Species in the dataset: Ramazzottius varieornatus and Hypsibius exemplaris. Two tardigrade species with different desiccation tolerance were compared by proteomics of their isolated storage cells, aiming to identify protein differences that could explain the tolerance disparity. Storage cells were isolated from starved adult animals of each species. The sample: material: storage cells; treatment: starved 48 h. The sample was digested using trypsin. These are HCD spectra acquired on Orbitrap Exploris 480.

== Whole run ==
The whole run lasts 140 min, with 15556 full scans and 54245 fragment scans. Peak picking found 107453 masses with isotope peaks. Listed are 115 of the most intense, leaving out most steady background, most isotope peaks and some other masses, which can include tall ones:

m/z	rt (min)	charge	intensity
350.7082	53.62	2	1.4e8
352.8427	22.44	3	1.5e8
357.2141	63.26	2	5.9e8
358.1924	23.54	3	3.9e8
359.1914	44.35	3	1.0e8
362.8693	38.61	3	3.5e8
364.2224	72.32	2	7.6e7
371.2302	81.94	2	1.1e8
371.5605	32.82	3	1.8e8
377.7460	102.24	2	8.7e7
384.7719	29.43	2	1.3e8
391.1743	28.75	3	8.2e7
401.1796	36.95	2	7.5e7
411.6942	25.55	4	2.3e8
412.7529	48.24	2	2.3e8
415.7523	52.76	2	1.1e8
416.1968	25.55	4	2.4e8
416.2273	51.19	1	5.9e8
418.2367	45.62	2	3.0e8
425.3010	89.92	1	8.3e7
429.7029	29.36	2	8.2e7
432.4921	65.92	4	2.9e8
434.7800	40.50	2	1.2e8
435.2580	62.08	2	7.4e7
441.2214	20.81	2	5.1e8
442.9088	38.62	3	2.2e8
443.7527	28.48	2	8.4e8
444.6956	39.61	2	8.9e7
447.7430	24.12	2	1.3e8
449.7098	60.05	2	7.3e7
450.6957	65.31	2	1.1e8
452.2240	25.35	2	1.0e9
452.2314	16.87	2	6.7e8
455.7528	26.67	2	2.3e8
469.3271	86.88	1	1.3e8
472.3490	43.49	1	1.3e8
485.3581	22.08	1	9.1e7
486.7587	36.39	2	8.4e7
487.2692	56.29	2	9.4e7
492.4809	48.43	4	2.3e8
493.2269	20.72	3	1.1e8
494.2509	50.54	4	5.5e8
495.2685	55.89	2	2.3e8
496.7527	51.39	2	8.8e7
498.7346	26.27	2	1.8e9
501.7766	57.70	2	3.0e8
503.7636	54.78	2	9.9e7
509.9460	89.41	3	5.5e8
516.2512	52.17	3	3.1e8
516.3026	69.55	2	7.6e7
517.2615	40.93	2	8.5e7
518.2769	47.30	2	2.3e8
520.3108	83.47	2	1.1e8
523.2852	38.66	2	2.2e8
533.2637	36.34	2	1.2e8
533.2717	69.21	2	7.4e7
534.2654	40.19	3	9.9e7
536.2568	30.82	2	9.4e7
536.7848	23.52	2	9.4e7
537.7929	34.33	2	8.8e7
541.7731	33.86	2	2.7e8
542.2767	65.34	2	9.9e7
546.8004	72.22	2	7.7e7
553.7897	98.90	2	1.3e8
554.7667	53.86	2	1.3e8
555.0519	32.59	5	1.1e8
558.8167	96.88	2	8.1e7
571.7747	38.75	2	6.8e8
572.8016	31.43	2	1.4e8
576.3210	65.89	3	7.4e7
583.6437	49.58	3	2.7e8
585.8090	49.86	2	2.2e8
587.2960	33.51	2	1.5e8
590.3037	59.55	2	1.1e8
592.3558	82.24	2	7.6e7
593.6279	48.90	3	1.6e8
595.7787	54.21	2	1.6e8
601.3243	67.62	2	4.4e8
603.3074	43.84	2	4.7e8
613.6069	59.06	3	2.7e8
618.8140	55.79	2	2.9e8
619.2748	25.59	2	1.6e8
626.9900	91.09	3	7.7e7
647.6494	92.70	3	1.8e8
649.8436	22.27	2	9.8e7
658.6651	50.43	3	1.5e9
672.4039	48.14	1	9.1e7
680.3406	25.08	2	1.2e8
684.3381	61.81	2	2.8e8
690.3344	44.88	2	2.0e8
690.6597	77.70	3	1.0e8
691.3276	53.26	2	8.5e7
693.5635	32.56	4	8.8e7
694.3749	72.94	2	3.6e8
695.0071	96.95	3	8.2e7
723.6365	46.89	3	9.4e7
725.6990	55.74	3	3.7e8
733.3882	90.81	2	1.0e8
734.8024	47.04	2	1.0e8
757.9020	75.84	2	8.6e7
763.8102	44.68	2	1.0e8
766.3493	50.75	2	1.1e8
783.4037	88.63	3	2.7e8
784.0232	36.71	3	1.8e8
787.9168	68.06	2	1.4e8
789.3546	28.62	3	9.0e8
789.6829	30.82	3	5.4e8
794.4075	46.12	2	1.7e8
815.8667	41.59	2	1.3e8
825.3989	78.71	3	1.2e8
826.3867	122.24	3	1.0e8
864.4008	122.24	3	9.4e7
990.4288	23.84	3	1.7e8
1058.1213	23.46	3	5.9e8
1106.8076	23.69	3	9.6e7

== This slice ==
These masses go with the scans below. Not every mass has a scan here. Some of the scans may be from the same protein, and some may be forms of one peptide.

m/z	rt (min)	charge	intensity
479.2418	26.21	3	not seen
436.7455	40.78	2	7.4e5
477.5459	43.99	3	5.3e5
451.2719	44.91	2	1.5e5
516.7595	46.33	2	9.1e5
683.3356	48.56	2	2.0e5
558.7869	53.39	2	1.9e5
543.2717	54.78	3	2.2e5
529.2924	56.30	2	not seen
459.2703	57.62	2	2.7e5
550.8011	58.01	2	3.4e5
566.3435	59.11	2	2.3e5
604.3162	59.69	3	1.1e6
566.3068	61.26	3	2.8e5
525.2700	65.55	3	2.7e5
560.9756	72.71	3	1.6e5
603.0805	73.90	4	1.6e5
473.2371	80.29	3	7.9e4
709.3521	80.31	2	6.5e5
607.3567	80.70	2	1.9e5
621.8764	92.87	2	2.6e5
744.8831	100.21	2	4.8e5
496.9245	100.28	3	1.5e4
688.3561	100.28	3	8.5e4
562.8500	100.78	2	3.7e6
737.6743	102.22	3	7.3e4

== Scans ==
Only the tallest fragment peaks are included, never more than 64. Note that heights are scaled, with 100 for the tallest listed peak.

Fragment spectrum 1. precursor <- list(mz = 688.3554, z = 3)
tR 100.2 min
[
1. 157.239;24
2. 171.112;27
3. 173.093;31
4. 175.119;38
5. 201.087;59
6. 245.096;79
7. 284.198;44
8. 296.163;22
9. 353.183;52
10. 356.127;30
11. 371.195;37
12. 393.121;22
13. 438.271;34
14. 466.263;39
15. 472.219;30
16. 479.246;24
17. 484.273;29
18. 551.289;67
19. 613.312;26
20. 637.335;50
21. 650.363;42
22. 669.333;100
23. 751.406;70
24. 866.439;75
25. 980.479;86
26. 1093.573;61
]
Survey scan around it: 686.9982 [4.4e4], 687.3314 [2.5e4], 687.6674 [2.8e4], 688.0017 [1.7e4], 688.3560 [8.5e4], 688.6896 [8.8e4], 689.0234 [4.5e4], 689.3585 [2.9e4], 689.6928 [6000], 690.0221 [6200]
Fragment assignments:
175.119,y_1 +R
551.289,y_4 +NYV
650.363,y_5 +V
751.406,y_6 +T
866.439,y_7 +D
980.479,y_8 +N
1093.573,y_9 +L
669.333,y_11 2+ +PM(ox)
201.087,b_2 +EA
371.195,b_4 +IG
484.273,b_5 +I
637.335,y_11-CH4SO 2+
296.163,b_3-H2O
353.183,b_4-H2O
466.263,b_5-H2O
173.093,a_2
171.112,internal IG
245.096,internal PM(ox)
284.198,internal IGI
Matches:
- EAIGILEPM(ox)LNDTVNYVR (prob. 0.99)

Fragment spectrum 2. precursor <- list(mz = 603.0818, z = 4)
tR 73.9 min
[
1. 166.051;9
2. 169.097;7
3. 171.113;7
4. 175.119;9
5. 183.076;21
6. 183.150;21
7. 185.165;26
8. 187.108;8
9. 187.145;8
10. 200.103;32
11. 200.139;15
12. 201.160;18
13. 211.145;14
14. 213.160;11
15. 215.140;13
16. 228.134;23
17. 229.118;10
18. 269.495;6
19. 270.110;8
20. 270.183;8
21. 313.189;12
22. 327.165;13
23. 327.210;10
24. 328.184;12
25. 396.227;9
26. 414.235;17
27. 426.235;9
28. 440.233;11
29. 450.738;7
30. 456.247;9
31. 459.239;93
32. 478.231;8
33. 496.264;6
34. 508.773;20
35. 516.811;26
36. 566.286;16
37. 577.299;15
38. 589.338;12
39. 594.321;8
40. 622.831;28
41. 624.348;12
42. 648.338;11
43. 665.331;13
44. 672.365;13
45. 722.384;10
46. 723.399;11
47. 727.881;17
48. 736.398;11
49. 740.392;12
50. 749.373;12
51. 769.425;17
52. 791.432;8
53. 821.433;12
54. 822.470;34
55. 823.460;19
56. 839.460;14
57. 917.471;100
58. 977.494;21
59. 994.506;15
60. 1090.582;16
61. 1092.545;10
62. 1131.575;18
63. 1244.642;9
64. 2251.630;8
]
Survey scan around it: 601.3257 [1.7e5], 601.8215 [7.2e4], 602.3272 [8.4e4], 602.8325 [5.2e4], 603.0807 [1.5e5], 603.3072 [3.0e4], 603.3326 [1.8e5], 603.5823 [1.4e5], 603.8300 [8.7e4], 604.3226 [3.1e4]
Fragment assignments:
175.119,y_1 +R
440.233,y_3 +HQ
577.299,y_4 +H
648.338,y_5 +A
749.373,y_6 +T
917.471,y_8 +PA
459.239,y_8 2+
508.773,y_9 2+ +V
1131.575,y_10 +D
566.286,y_10 2+
1244.642,y_11 +I
622.831,y_11 2+
672.365,y_12 2+ +V
736.398,y_13 2+ +Q
200.103,b_2 +AQ
313.189,b_3 +L
414.235,b_4 +T
740.392,b_7 +PTQ
839.460,b_8 +V
727.881,y_13-NH3 2+
183.076,b_2-NH3
396.227,b_4-H2O
594.321,b_6-H2O
722.384,b_7-H2O
169.097,internal PA
185.165,internal VI-CO
187.145,internal LT-CO
200.139,internal QV-CO
213.160,internal VI
215.140,internal LT
228.134,internal QV
229.118,internal ID
327.165,internal PTQ
328.184,internal VID
426.235,internal PTQV
456.247,internal QVID
Matches:
- AQLTPTQVVQVIDVPATAHHQR (prob. 0.99)

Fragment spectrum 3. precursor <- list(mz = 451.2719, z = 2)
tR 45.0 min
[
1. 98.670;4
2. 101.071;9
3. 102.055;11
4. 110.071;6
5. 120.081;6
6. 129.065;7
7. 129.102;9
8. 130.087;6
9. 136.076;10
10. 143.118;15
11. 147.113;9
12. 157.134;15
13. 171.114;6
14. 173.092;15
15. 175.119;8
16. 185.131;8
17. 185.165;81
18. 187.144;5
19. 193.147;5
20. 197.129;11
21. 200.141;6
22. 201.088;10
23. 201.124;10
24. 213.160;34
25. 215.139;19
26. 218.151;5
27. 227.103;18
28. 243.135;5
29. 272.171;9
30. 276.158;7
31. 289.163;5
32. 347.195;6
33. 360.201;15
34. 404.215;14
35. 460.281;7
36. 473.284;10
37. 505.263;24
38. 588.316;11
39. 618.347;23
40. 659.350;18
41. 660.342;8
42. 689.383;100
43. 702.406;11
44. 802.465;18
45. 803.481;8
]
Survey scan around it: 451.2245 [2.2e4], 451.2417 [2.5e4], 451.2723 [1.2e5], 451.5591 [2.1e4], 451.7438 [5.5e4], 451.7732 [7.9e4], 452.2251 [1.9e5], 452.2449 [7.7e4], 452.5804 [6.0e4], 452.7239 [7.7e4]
Fragment assignments:
147.113,y_1 +K
276.158,y_2 +E
347.195,y_3 +A
404.215,y_4 +G
505.263,y_5 +T
618.347,y_6 +L
689.383,y_7 +A
802.465,y_8 +L
213.160,b_2 +VL
129.102,y_1-H2O
130.087,y_1-NH3
185.165,a_2
101.071,internal GA-CO
129.065,internal GA
157.134,internal LA-CO
173.092,internal AE-CO
185.131,internal LA
187.144,internal LT-CO
197.129,internal LT-H2O
201.088,internal AE
215.139,internal LT
102.055,immonium E
Matches:
- VLALTGAEK (prob. 0.99)

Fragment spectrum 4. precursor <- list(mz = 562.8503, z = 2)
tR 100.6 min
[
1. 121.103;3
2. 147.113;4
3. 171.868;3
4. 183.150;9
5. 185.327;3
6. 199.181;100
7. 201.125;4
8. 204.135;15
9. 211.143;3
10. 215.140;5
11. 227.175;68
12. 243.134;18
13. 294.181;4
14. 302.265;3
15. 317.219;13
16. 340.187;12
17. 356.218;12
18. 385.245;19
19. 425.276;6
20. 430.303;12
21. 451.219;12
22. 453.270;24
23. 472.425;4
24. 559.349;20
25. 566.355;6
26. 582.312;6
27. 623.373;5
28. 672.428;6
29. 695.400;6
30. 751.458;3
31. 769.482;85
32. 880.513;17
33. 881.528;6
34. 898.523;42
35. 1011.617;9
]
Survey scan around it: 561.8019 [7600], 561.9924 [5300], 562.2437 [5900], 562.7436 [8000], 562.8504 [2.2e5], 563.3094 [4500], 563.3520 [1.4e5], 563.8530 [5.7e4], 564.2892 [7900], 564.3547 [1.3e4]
Fragment assignments:
147.113,y_1 +K
204.135,y_2 +G
317.219,y_3 +L
430.303,y_4 +L
559.349,y_5 +E
672.428,y_6 +I
769.482,y_7 +P
385.245,y_7 2+
898.523,y_8 +E
1011.617,y_9 +L
227.175,b_2 +LL
356.218,b_3 +E
453.270,b_4 +P
566.355,b_5 +I
695.400,b_6 +E
880.513,y_8-H2O
199.181,a_2
425.276,a_4
183.150,internal PI-CO
211.143,internal PI
215.140,internal LE-CO
243.134,internal LE
340.187,internal LEP
623.373,internal PIELLG
Matches:
- LLEPIELLGK (prob. 0.99)

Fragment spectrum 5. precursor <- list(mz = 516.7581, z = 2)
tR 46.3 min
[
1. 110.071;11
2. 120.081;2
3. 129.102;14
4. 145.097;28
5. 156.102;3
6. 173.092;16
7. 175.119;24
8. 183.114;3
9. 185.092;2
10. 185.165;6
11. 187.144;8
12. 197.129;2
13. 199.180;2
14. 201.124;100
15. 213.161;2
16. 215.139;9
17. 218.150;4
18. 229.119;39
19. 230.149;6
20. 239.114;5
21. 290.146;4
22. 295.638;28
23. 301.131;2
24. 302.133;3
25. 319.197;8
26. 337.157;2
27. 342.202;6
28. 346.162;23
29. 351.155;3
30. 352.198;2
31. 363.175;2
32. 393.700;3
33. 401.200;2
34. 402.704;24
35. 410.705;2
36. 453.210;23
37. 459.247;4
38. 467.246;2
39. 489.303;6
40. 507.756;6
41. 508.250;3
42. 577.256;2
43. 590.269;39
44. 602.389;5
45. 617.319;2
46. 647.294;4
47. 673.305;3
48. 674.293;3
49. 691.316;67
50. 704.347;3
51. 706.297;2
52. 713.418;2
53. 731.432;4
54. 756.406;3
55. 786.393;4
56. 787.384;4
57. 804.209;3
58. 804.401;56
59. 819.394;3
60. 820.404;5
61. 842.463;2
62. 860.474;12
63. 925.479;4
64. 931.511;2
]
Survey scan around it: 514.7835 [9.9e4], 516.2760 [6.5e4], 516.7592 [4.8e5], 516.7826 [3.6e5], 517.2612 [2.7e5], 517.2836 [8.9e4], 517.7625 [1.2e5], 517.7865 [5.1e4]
Fragment assignments:
175.119,y_1 +R
290.146,y_2 +D
453.210,y_3 +Y
590.269,y_4 +H
295.638,y_4 2+
691.316,y_5 +T
346.162,y_5 2+
804.401,y_6 +L
402.704,y_6 2+
459.247,y_7 2+ +I
229.119,b_2 +DI
342.202,b_3 +L
673.305,y_5-H2O
674.293,y_5-NH3
337.157,y_5-H2O 2+
786.393,y_6-H2O
393.700,y_6-H2O 2+
201.124,a_2
507.756,prec-H2O 2+
508.250,prec-NH3 2+
187.144,internal LT-CO
197.129,internal LT-H2O
215.139,internal LT
239.114,internal TH
301.131,internal HY
352.198,internal LTH
110.071,immonium H
Matches:
- DILTHYDR (prob. 0.98)

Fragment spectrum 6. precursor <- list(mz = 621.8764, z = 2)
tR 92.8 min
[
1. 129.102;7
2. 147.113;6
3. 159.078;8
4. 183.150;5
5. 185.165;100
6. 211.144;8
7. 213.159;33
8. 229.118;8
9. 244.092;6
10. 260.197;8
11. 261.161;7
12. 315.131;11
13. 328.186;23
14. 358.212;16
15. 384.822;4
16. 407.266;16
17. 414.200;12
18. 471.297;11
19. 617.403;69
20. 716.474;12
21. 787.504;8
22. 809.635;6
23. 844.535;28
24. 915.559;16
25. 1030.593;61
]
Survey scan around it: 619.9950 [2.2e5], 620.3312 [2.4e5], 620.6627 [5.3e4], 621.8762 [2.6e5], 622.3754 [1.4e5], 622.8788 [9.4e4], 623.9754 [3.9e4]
Fragment assignments:
147.113,y_1 +K
260.197,y_2 +I
407.266,y_3 +F
617.403,y_5 +PI
716.474,y_6 +V
787.504,y_7 +A
844.535,y_8 +G
915.559,y_9 +A
1030.593,y_10 +D
213.159,b_2 +VI
328.186,b_3 +D
129.102,y_1-H2O
185.165,a_2
183.150,internal PI-CO
211.144,internal PI
229.118,internal ID
244.092,internal DAG
261.161,internal IF
315.131,internal DAGA
358.212,internal PIF
471.297,internal PIFI
Matches:
- VIDAGAVPIFIK (prob. 0.99)

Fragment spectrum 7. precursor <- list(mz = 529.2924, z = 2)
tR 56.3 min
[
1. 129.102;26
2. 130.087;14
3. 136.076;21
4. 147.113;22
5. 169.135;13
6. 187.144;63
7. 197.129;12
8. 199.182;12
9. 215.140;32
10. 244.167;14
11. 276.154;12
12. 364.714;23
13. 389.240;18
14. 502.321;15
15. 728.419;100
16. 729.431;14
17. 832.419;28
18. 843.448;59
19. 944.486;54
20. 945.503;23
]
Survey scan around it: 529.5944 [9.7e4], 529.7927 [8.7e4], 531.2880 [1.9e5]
Fragment assignments:
147.113,y_1 +K
276.154,y_2 +E
389.240,y_3 +L
502.321,y_4 +I
728.419,y_6 +PE
364.714,y_6 2+
843.448,y_7 +D
944.486,y_8 +T
215.140,b_2 +IT
129.102,y_1-H2O
130.087,y_1-NH3
197.129,b_2-H2O
187.144,a_2
Matches:
- ITDPEILEK (prob. 0.99)

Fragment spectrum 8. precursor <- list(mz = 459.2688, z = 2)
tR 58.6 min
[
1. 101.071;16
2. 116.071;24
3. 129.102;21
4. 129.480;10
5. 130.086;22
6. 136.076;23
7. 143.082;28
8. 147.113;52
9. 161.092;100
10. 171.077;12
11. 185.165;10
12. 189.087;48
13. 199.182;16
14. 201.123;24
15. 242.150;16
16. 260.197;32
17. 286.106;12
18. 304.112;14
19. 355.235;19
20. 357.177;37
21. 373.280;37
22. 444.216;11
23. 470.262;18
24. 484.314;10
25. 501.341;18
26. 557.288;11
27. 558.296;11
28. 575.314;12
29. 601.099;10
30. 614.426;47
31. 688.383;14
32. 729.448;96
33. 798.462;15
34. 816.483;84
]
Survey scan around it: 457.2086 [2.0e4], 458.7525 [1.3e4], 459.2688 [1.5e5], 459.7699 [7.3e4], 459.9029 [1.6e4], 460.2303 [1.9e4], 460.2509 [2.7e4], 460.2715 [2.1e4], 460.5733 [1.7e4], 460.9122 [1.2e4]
Fragment assignments:
147.113,y_1 +K
260.197,y_2 +L
373.280,y_3 +L
501.341,y_4 +Q
614.426,y_5 +L
729.448,y_6 +D
816.483,y_7 +S
189.087,b_2 +TS
304.112,b_3 +D
129.102,y_1-H2O
130.086,y_1-NH3
484.314,y_4-NH3
798.462,y_7-H2O
171.077,b_2-H2O
286.106,b_3-H2O
161.092,a_2
242.150,internal LQ
355.235,internal LQL
357.177,internal DLQ
470.262,internal DLQL
101.071,immonium Q
Matches:
- TSDLQLLK (prob. 0.99)

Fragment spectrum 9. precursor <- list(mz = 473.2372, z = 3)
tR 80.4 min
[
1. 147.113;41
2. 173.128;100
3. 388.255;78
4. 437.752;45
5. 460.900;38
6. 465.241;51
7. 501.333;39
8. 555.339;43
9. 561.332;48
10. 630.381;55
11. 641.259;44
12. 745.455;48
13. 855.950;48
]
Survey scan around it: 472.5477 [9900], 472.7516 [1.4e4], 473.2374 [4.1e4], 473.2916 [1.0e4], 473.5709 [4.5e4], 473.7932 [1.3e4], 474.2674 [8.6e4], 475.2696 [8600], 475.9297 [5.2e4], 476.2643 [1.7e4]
Fragment assignments:
147.113,y_1 +K
388.255,y_4 +AAV
501.333,y_5 +I
630.381,y_6 +E
437.752,y_8 2+ +PF
641.259,b_7
Matches:
- AAGNDDPFEIAAVK (prob. 0.90)

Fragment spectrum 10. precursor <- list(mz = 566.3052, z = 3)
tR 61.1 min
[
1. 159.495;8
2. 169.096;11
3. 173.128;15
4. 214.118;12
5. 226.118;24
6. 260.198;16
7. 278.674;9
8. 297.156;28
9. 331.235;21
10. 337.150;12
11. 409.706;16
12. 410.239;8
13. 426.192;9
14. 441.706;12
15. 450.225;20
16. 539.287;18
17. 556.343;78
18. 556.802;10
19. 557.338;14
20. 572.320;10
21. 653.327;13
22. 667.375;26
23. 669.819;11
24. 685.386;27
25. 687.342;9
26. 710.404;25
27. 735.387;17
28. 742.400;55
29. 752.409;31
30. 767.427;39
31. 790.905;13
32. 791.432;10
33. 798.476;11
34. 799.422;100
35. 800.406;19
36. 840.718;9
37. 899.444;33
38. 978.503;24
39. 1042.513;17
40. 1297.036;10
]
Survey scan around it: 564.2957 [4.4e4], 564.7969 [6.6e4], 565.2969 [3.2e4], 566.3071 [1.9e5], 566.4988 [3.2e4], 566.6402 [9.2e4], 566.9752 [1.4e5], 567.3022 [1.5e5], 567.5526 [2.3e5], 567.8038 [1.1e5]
Fragment assignments:
260.198,y_2 +LK
331.235,y_3 +A
556.343,y_5 +PQ
278.674,y_5 2+
685.386,y_6 +E
798.476,y_7 +I
742.400,y_13 2+
799.422,y_14 2+ +N
214.118,b_2 +VN
752.409,b_7
899.444,b_8 +M(ox)
450.225,b_8 2+
667.375,y_6-H2O
1042.513,y_9-H2O
710.404,y_13-CH4SO 2+
767.427,y_14-CH4SO 2+
790.905,y_14-NH3 2+
735.387,b_7-NH3
441.706,b_8-NH3 2+
226.118,internal PQ
297.156,internal PQA
410.239,internal PQAL
Matches:
- VNGRPLDM(ox)IEPQALK (prob. 0.99)

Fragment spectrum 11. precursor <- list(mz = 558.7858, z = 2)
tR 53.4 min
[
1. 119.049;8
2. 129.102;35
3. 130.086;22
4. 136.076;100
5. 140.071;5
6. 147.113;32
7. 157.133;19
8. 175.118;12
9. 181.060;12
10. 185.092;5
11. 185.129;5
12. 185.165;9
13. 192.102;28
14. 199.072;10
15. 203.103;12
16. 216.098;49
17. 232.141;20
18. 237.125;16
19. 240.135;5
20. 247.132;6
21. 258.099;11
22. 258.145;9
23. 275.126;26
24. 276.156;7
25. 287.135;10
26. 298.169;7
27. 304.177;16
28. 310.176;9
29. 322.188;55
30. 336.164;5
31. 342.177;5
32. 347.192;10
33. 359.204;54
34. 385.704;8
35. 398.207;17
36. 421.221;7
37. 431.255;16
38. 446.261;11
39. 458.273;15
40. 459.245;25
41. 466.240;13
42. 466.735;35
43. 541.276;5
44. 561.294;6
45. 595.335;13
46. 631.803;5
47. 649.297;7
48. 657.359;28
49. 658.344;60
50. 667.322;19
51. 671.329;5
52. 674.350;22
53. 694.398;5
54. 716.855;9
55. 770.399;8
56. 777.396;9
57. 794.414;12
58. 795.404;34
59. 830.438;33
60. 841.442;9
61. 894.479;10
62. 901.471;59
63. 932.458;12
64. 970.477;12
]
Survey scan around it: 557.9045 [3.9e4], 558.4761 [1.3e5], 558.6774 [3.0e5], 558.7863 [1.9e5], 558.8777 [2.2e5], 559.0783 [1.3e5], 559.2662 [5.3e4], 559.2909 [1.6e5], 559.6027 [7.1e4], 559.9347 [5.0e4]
Fragment assignments:
175.118,y_1 +R
232.141,y_2 +G
674.350,y_6
830.438,y_8 +GV
901.471,y_9 +A
216.098,b_2 +SQ
287.135,b_3 +A
770.399,b_8
199.072,b_2-NH3
Matches:
- SQAGVDVLDGR (prob. 0.80)

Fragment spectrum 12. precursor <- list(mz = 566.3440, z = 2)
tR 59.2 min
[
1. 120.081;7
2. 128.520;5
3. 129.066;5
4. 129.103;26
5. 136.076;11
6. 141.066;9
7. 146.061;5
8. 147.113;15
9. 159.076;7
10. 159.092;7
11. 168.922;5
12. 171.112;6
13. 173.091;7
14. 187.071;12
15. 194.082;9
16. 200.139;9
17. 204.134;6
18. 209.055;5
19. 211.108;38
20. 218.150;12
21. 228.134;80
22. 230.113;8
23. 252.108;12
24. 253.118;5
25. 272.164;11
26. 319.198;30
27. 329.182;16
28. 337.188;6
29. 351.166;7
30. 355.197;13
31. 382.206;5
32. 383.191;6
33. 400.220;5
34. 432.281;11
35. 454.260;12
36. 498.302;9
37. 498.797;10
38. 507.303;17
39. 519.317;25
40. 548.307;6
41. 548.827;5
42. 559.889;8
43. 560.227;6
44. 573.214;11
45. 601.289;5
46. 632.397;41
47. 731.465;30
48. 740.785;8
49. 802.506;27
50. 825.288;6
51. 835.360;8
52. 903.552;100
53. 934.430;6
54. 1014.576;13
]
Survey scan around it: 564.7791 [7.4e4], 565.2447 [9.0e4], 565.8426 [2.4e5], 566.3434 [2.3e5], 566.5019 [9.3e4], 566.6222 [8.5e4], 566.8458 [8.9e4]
Fragment assignments:
147.113,y_1 +K
218.150,y_2 +A
319.198,y_3 +T
432.281,y_4 +I
519.317,y_5 +S
632.397,y_6 +L
731.465,y_7 +V
802.506,y_8 +A
903.552,y_9 +T
228.134,b_2 +VQ
329.182,b_3 +T
400.220,b_4 +A
129.103,y_1-H2O
1014.576,y_10-NH3
507.303,y_10-H2O 2+
211.108,b_2-NH3
382.206,b_4-H2O
383.191,b_4-NH3
200.139,a_2
171.112,internal AV
173.091,internal TA
230.113,internal QT
Matches:
- VQTAVLSITAK via the M+1 peak (prob. 0.99)

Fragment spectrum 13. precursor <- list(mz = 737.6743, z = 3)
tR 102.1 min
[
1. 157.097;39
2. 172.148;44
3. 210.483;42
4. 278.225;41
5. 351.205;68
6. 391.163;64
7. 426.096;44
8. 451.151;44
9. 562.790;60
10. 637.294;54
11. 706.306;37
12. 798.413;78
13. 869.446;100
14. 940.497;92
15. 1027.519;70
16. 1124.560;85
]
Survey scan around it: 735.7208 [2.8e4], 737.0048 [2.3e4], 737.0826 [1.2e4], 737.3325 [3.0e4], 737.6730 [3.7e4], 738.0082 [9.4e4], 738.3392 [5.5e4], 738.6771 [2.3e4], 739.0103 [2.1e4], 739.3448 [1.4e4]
Fragment assignments:
351.205,y_3 +FGK
798.413,y_7
869.446,y_8 +A
940.497,y_9 +A
1027.519,y_10 +S
1124.560,y_11 +P
562.790,y_11 2+
391.163,b_3 +FNE
637.294,b_5 +FV
451.151,internal M(ox)STD
Matches:
- FNEFVM(ox)STDPSAAGNYLFGK (prob. 0.90)

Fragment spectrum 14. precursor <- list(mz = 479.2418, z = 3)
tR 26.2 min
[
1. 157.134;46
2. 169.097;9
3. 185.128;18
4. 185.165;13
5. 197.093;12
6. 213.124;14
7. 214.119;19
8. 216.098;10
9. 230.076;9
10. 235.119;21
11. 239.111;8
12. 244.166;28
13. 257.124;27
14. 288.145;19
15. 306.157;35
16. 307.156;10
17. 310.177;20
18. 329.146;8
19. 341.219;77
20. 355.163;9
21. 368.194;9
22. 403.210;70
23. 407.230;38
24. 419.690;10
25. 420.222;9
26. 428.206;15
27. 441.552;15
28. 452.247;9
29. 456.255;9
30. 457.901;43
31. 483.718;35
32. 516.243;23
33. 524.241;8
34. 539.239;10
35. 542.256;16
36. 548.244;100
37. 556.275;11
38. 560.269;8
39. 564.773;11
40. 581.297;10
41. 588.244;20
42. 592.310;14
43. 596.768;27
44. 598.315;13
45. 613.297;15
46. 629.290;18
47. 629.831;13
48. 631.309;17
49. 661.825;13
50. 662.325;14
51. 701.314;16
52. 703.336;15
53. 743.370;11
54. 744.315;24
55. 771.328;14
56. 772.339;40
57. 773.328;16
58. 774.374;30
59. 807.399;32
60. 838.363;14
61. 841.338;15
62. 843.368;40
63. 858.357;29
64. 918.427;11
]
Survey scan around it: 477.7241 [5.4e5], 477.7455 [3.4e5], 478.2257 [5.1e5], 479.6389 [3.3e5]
Fragment assignments:
310.177,y_2 +YK
407.230,y_3 +P
592.310,y_5 +AN
807.399,y_7 +SQ
235.119,b_2 +HP
306.157,b_3 +A
403.210,b_4 +P
703.336,y_6-NH3
918.427,y_8-NH3
288.145,b_3-H2O
Matches:
- HPAPPQSQANPYK via the M+1 peak (prob. 0.98)

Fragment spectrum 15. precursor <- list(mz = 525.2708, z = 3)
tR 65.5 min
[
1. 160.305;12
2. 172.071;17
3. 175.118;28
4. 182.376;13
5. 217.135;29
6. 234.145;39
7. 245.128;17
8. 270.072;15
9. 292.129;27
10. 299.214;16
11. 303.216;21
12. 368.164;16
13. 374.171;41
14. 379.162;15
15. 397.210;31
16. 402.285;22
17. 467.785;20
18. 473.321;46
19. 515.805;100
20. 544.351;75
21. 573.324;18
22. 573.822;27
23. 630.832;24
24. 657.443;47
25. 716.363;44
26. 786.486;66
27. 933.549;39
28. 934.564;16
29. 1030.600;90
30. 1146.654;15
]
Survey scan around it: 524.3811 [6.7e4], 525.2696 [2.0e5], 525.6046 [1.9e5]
Relative to scan 9, the neutral mass is about 156.10 Da heavier. Shifted by that mass, divided by the ion's charge: that scan's y_1 to 303.216 (y_2 here), y_4 to 544.351 (y_5 here), y_5 to 657.443 (y_6 here), y_6 to 786.486 (y_7 here), y_8 2+ to 515.805 (y_9 2+ here).
Fragment assignments:
175.118,y_1 +R
303.216,y_2 +K
402.285,y_3 +V
473.321,y_4 +A
544.351,y_5 +A
657.443,y_6 +I
786.486,y_7 +E
933.549,y_8 +F
1030.600,y_9 +P
515.805,y_9 2+
573.324,y_10 2+ +D
630.832,y_11 2+ +D
716.363,y_13 2+ +GN
172.071,internal GN
217.135,internal PF-CO
245.128,internal PF
374.171,internal PFE
Matches:
- AAGNDDPFEIAAVKR (prob. 0.99)

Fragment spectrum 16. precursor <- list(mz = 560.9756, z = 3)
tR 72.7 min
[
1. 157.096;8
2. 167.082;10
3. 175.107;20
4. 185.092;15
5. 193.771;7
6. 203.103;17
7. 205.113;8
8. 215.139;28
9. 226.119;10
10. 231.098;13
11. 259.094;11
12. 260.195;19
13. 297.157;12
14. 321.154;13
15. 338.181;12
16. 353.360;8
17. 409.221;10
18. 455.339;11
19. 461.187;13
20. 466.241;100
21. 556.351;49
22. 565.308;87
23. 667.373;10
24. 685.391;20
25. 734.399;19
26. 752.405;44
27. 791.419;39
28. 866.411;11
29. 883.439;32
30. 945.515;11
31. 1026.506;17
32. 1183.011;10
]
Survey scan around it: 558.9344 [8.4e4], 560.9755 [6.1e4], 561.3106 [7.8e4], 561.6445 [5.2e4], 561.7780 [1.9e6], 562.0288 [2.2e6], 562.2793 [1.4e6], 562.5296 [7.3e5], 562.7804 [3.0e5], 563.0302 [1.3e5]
Compared with scan 10, this peptide measures about 15.99 Da lighter. The peaks in common include scan 10's b_7, y_2 and y_6. Shifted by that mass, divided by the ion's charge: scan 10's b_8 to 883.439, y_13 2+ to 734.399, y_14 2+ to 791.419.
Fragment assignments:
260.195,y_2 +LK
685.391,y_6
734.399,y_13 2+
791.419,y_14 2+ +N
752.405,b_7
883.439,b_8 +M
667.373,y_6-H2O
866.411,b_8-NH3
Matches:
- VNGRPLDMIEPQALK (prob. 0.99)

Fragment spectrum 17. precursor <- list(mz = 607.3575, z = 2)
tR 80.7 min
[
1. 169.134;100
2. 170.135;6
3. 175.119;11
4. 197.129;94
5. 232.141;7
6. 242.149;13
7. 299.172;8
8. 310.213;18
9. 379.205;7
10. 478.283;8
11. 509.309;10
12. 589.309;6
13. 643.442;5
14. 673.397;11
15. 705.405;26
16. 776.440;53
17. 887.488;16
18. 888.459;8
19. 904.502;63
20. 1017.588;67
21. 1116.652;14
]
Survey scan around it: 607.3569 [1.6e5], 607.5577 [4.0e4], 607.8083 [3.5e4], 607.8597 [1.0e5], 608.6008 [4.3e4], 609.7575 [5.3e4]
Fragment assignments:
175.119,y_1 +R
232.141,y_2 +G
379.205,y_3 +F
478.283,y_4 +V
705.405,y_6 +VQ
776.440,y_7 +A
904.502,y_8 +Q
1017.588,y_9 +I
1116.652,y_10 +V
197.129,b_2 +PV
310.213,b_3 +I
509.309,b_5 +QA
589.309,y_5-NH3
169.134,a_2
242.149,internal IQ
299.172,internal QAV
Matches:
- PVIQAVQVFGR (prob. 0.99)

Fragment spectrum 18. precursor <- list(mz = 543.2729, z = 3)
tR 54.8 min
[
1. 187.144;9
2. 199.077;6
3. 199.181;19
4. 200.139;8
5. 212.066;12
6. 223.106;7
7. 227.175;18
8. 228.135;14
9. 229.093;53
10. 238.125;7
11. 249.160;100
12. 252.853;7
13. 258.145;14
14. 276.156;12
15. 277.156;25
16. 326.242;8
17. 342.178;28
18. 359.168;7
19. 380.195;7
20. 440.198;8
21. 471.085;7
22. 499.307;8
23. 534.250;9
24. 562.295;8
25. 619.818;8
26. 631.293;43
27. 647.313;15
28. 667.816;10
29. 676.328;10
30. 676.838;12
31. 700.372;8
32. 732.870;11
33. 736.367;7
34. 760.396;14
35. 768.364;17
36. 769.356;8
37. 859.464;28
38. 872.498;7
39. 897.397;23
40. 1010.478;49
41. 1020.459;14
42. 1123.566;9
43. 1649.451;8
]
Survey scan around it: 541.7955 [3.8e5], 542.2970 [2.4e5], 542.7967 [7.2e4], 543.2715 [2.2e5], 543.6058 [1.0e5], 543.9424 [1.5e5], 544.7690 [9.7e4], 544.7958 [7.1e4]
Fragment assignments:
276.156,y_2 +EK
534.250,y_4 +EE
631.293,y_5 +P
768.364,y_6 +H
897.397,y_7 +E
1010.478,y_8 +I
1123.566,y_9 +I
562.295,y_9 2+
676.328,y_11 2+ +NN
732.870,y_12 2+ +L
277.156,b_2 +YL
676.838,b_11 2+
258.145,y_2-H2O
440.198,y_7-H2O 2+
667.816,b_11-H2O 2+
249.160,a_2
199.181,internal II-CO
200.139,internal LN-CO
227.175,internal II
228.135,internal LN
229.093,internal NN
342.178,internal LNN
380.195,internal IEH
Matches:
- YLNNIIEHPEEEK (prob. 0.99)

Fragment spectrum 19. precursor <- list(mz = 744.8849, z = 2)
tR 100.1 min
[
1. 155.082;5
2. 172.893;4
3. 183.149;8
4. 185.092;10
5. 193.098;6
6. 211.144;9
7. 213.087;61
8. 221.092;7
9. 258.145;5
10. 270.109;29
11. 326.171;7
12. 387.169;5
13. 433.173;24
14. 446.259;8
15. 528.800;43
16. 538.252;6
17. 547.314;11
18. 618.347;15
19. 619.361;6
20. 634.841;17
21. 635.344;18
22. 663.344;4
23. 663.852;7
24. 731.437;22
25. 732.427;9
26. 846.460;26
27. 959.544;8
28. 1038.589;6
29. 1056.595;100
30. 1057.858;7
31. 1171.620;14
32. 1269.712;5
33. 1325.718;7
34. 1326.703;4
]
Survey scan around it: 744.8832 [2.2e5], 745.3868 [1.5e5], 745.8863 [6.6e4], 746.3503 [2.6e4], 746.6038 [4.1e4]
Fragment assignments:
446.259,y_4
547.314,y_5 +T
618.347,y_6 +A
731.437,y_7 +L
846.460,y_8 +D
959.544,y_9 +L
1056.595,y_10 +P
528.800,y_10 2+
1171.620,y_11 +D
634.841,y_12 2+ +P
663.344,y_13 2+ +G
221.092,b_2 +YG
433.173,b_4 +PD
258.145,y_2-H2O
1038.589,y_10-H2O
193.098,a_2
155.082,internal GP
183.149,internal PL-CO
185.092,internal PD-CO
211.144,internal PL
213.087,internal PD
270.109,internal GPD
326.171,internal DPL
538.252,internal PDPLD
635.344,y_12 2+ isotope
Matches:
- YGPDPLDLATGLEK (prob. 0.99)

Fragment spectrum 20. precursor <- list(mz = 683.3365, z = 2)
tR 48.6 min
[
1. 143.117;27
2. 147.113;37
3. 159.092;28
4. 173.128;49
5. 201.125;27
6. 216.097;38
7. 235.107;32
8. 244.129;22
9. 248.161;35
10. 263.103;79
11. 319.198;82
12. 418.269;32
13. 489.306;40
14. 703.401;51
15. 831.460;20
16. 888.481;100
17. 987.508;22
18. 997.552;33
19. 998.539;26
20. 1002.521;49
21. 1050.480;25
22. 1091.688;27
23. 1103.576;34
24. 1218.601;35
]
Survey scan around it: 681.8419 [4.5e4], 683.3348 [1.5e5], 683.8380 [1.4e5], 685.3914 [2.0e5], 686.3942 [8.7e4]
Fragment assignments:
147.113,y_1 +K
248.161,y_2 +T
319.198,y_3 +A
418.269,y_4 +V
489.306,y_5 +A
703.401,y_7 +DV
831.460,y_8 +Q
888.481,y_9 +G
1002.521,y_10 +N
1103.576,y_11 +T
1218.601,y_12 +D
263.103,b_2 +FD
235.107,a_2
216.097,internal TN
Matches:
- FDTNGQDVAVATK (prob. 0.99)

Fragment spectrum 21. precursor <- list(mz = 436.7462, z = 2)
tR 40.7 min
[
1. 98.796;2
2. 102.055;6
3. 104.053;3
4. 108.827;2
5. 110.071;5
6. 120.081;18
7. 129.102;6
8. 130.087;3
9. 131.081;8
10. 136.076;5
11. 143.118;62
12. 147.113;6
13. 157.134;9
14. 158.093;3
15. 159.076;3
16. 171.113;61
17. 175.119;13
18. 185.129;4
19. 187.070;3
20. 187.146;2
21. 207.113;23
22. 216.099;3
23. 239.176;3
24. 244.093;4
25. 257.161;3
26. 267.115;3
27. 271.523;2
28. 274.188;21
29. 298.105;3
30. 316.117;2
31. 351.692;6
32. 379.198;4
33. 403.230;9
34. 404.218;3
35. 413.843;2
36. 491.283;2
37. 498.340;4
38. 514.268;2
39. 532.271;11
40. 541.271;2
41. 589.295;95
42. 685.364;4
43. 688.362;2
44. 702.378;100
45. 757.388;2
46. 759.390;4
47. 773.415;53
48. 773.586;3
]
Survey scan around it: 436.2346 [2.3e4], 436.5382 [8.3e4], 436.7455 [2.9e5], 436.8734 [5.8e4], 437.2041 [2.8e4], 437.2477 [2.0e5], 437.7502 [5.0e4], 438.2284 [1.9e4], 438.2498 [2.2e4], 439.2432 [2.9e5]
Fragment assignments:
175.119,y_1 +R
274.188,y_2 +V
403.230,y_3 +E
532.271,y_4 +E
589.295,y_5 +G
702.378,y_6 +L
351.692,y_6 2+
773.415,y_7 +A
171.113,b_2 +VA
158.093,y_1-NH3
257.161,y_2-NH3
143.118,a_2
157.134,internal AL-CO
159.076,internal GE-CO
185.129,internal AL
187.070,internal GE
102.055,immonium E
Matches:
- VALGEEVR (prob. 0.99)

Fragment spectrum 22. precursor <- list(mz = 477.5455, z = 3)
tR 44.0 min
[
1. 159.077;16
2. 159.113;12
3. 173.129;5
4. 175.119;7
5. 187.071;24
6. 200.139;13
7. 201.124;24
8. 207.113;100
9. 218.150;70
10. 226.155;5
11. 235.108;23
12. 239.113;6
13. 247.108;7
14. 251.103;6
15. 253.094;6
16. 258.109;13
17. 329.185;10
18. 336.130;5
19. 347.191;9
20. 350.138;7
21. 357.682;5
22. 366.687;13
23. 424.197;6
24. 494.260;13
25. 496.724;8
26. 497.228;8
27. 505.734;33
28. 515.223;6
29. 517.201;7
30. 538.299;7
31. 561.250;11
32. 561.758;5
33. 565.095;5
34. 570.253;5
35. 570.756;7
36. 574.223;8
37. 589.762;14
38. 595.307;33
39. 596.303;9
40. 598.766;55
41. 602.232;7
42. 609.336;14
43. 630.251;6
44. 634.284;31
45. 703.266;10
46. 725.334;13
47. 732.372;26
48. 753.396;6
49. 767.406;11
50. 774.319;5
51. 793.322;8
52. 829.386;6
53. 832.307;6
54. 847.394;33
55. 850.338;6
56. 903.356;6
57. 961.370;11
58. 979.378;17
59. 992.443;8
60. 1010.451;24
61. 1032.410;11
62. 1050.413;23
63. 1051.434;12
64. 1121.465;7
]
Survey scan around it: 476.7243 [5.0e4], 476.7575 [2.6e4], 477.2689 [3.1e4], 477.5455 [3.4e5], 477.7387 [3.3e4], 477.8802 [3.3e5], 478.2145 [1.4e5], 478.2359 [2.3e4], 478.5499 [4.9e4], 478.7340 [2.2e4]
Fragment assignments:
218.150,y_2 +AK
347.191,y_3 +E
494.260,y_4 +F
595.307,y_5 +T
732.372,y_6 +H
366.687,y_6 2+
847.394,y_7 +D
424.197,y_7 2+
1010.451,y_8 +Y
505.734,y_8 2+
570.253,y_9 2+ +E
598.766,y_10 2+ +G
634.284,y_11 2+ +A
235.108,b_2 +YA
200.139,y_2-H2O
201.124,y_2-NH3
329.185,y_3-H2O
357.682,y_6-H2O 2+
829.386,y_7-H2O
992.443,y_8-H2O
496.724,y_8-H2O 2+
561.250,y_9-H2O 2+
589.762,y_10-H2O 2+
207.113,a_2
159.077,internal GE-CO
187.071,internal GE
239.113,internal HT
253.094,internal DH
258.109,internal AGE
515.223,internal HTFE
517.201,internal YDHT
497.228,y_8-H2O 2+ isotope
570.756,y_9 2+ isotope
Matches:
- YAGEYDHTFEAK (prob. 0.99)

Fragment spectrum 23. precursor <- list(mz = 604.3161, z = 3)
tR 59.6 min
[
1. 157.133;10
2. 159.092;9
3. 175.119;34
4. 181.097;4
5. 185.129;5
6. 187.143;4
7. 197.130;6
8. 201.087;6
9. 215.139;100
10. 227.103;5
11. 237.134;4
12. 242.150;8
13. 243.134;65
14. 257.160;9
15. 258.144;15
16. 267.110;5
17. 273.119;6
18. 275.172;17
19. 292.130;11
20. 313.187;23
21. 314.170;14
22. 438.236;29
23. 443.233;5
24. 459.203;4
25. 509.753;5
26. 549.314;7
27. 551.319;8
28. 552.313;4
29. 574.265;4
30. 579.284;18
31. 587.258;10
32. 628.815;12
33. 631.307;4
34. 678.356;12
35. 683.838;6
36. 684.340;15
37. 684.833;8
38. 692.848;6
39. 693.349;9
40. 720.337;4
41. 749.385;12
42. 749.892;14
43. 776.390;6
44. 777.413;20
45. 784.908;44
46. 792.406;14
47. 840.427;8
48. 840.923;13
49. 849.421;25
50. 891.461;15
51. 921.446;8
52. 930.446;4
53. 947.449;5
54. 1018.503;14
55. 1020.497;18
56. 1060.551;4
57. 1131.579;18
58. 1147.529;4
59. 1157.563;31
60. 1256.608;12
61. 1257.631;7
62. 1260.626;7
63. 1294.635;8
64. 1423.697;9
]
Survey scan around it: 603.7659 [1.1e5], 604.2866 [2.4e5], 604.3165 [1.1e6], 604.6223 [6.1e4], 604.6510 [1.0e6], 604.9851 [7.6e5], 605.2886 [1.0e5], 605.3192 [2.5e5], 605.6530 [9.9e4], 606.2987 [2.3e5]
Fragment assignments:
275.172,y_2 +QK
438.236,y_3 +Y
551.319,y_4 +I
777.413,y_6 +PE
891.461,y_7 +N
1020.497,y_8 +E
1157.563,y_9 +H
579.284,y_9 2+
1256.608,y_10 +V
628.815,y_10 2+
692.848,y_11 2+ +Q
749.385,y_12 2+ +L
784.908,y_13 2+ +A
849.421,y_14 2+ +E
243.134,b_2 +LE
314.170,b_3 +A
1131.579,b_10
1260.626,b_11 +E
257.160,y_2-H2O
258.144,y_2-NH3
683.838,y_11-H2O 2+
684.340,y_11-NH3 2+
776.390,y_13-NH3 2+
840.427,y_14-H2O 2+
840.923,y_14-NH3 2+
678.356,b_12-H2O 2+
215.139,a_2
157.133,internal AL-CO
185.129,internal AL
201.087,internal EA
227.103,internal PE
237.134,internal VH
242.150,internal LQ
267.110,internal HE
292.130,internal YQ
313.187,internal ALQ
631.307,internal PEIYQ
693.349,y_11 2+ isotope
749.892,y_12 2+ isotope
Matches:
- LEALQVHENPEIYQK (prob. 0.99)

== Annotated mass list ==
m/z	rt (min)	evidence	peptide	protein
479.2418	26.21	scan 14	HPAPPQSQANPYK via the M+1 peak	Reelin domain-containing protein (A0A1D1VZK9)
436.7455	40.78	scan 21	VALGEEVR	Ig-like domain-containing protein (A0A1D1VEW6)
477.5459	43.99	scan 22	YAGEYDHTFEAK	5-oxoprolinase (A0A1D1V872)
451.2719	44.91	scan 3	VLALTGAEK	UBX domain-containing protein (A0A1D1V455)
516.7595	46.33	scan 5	DILTHYDR	Small ribosomal subunit protein uS9 (A0A1D1UH63)
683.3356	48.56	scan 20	FDTNGQDVAVATK	Ig-like domain-containing protein (A0A1D1VEW6)
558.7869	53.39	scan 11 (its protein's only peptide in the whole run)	SQAGVDVLDGR (uncertain)	BTB domain-containing protein (A0A1D1V9P2), if the peptide is right (rests on one peptide)
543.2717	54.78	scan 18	YLNNIIEHPEEEK	UBX domain-containing protein (A0A1D1V455)
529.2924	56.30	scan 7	ITDPEILEK	5-oxoprolinase (A0A1D1V872)
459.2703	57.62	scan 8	TSDLQLLK	UBX domain-containing protein (A0A1D1V455)
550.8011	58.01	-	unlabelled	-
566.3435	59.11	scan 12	VQTAVLSITAK via the M+1 peak	26S proteasome non-ATPase regulatory subunit 1 (A0A1D1W2F1)
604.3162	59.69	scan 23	LEALQVHENPEIYQK	Importin subunit alpha (A0A1D1V845)
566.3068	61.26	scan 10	VNGRPLDM(ox)IEPQALK	Small ribosomal subunit protein uS9 (A0A1D1UH63)
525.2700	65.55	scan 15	AAGNDDPFEIAAVKR	Uncharacterized protein (A0A1D1VGR8)
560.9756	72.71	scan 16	VNGRPLDMIEPQALK	Small ribosomal subunit protein uS9 (A0A1D1UH63)
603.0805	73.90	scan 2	AQLTPTQVVQVIDVPATAHHQR	Ig-like domain-containing protein (A0A1D1VEW6)
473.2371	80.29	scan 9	AAGNDDPFEIAAVK	Uncharacterized protein (A0A1D1VGR8)
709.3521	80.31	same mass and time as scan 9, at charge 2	AAGNDDPFEIAAVK	Uncharacterized protein (A0A1D1VGR8)
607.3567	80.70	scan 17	PVIQAVQVFGR	Small ribosomal subunit protein uS9 (A0A1D1UH63)
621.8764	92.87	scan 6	VIDAGAVPIFIK	Importin subunit alpha (A0A1D1V845)
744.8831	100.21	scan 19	YGPDPLDLATGLEK	Uncharacterized protein (A0A1D1VGR8)
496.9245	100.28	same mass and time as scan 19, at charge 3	YGPDPLDLATGLEK	Uncharacterized protein (A0A1D1VGR8)
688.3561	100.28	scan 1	EAIGILEPM(ox)LNDTVNYVR	26S proteasome non-ATPase regulatory subunit 1 (A0A1D1W2F1)
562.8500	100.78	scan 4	LLEPIELLGK	Small ribosomal subunit protein uS9 (A0A1D1UH63)
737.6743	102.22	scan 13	FNEFVM(ox)STDPSAAGNYLFGK	EF-hand domain-containing protein (A0A1D1VZQ2)

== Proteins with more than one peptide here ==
- Scans 1 and 12: 2 peptides of 26S proteasome non-ATPase regulatory subunit 1 (RvY_15652-1, A0A1D1W2F1). These scans cover residues 634-651 and 795-805 of its 941 residues.
- Scans 2, 20 and 21: 3 peptides of Ig-like domain-containing protein (RvY_10339-1, A0A1D1VEW6). These scans cover residues 25-46, 51-58 and 341-353 of its 381 residues.
- Scans 3, 8 and 18: 3 peptides of UBX domain-containing protein (RvY_07960-1, A0A1D1V455). These scans cover residues 187-199, 214-222 and 424-431 of its 442 residues.
- Scans 4, 5, 10, 16 and 17: 4 peptides of Small ribosomal subunit protein uS9 (RvY_01605-1, A0A1D1UH63). These scans cover residues 9-19, 38-52, 55-64 and 114-121 of its 150 residues.
- Scans 6 and 23: 2 peptides of Importin subunit alpha (RvY_09095-1, A0A1D1V845). These scans cover residues 155-166 and 471-485 of its 528 residues.
- Scans 7 and 22: 2 peptides of 5-oxoprolinase (RvY_07713-1, A0A1D1V872). These scans cover residues 332-343 and 1153-1161 of its 1268 residues.
- Scans 9, 15 and 19: 3 peptides of Uncharacterized protein (RvY_10035-1, A0A1D1VGR8). These scans cover residues 33-46 and 53-67 of its 132 residues.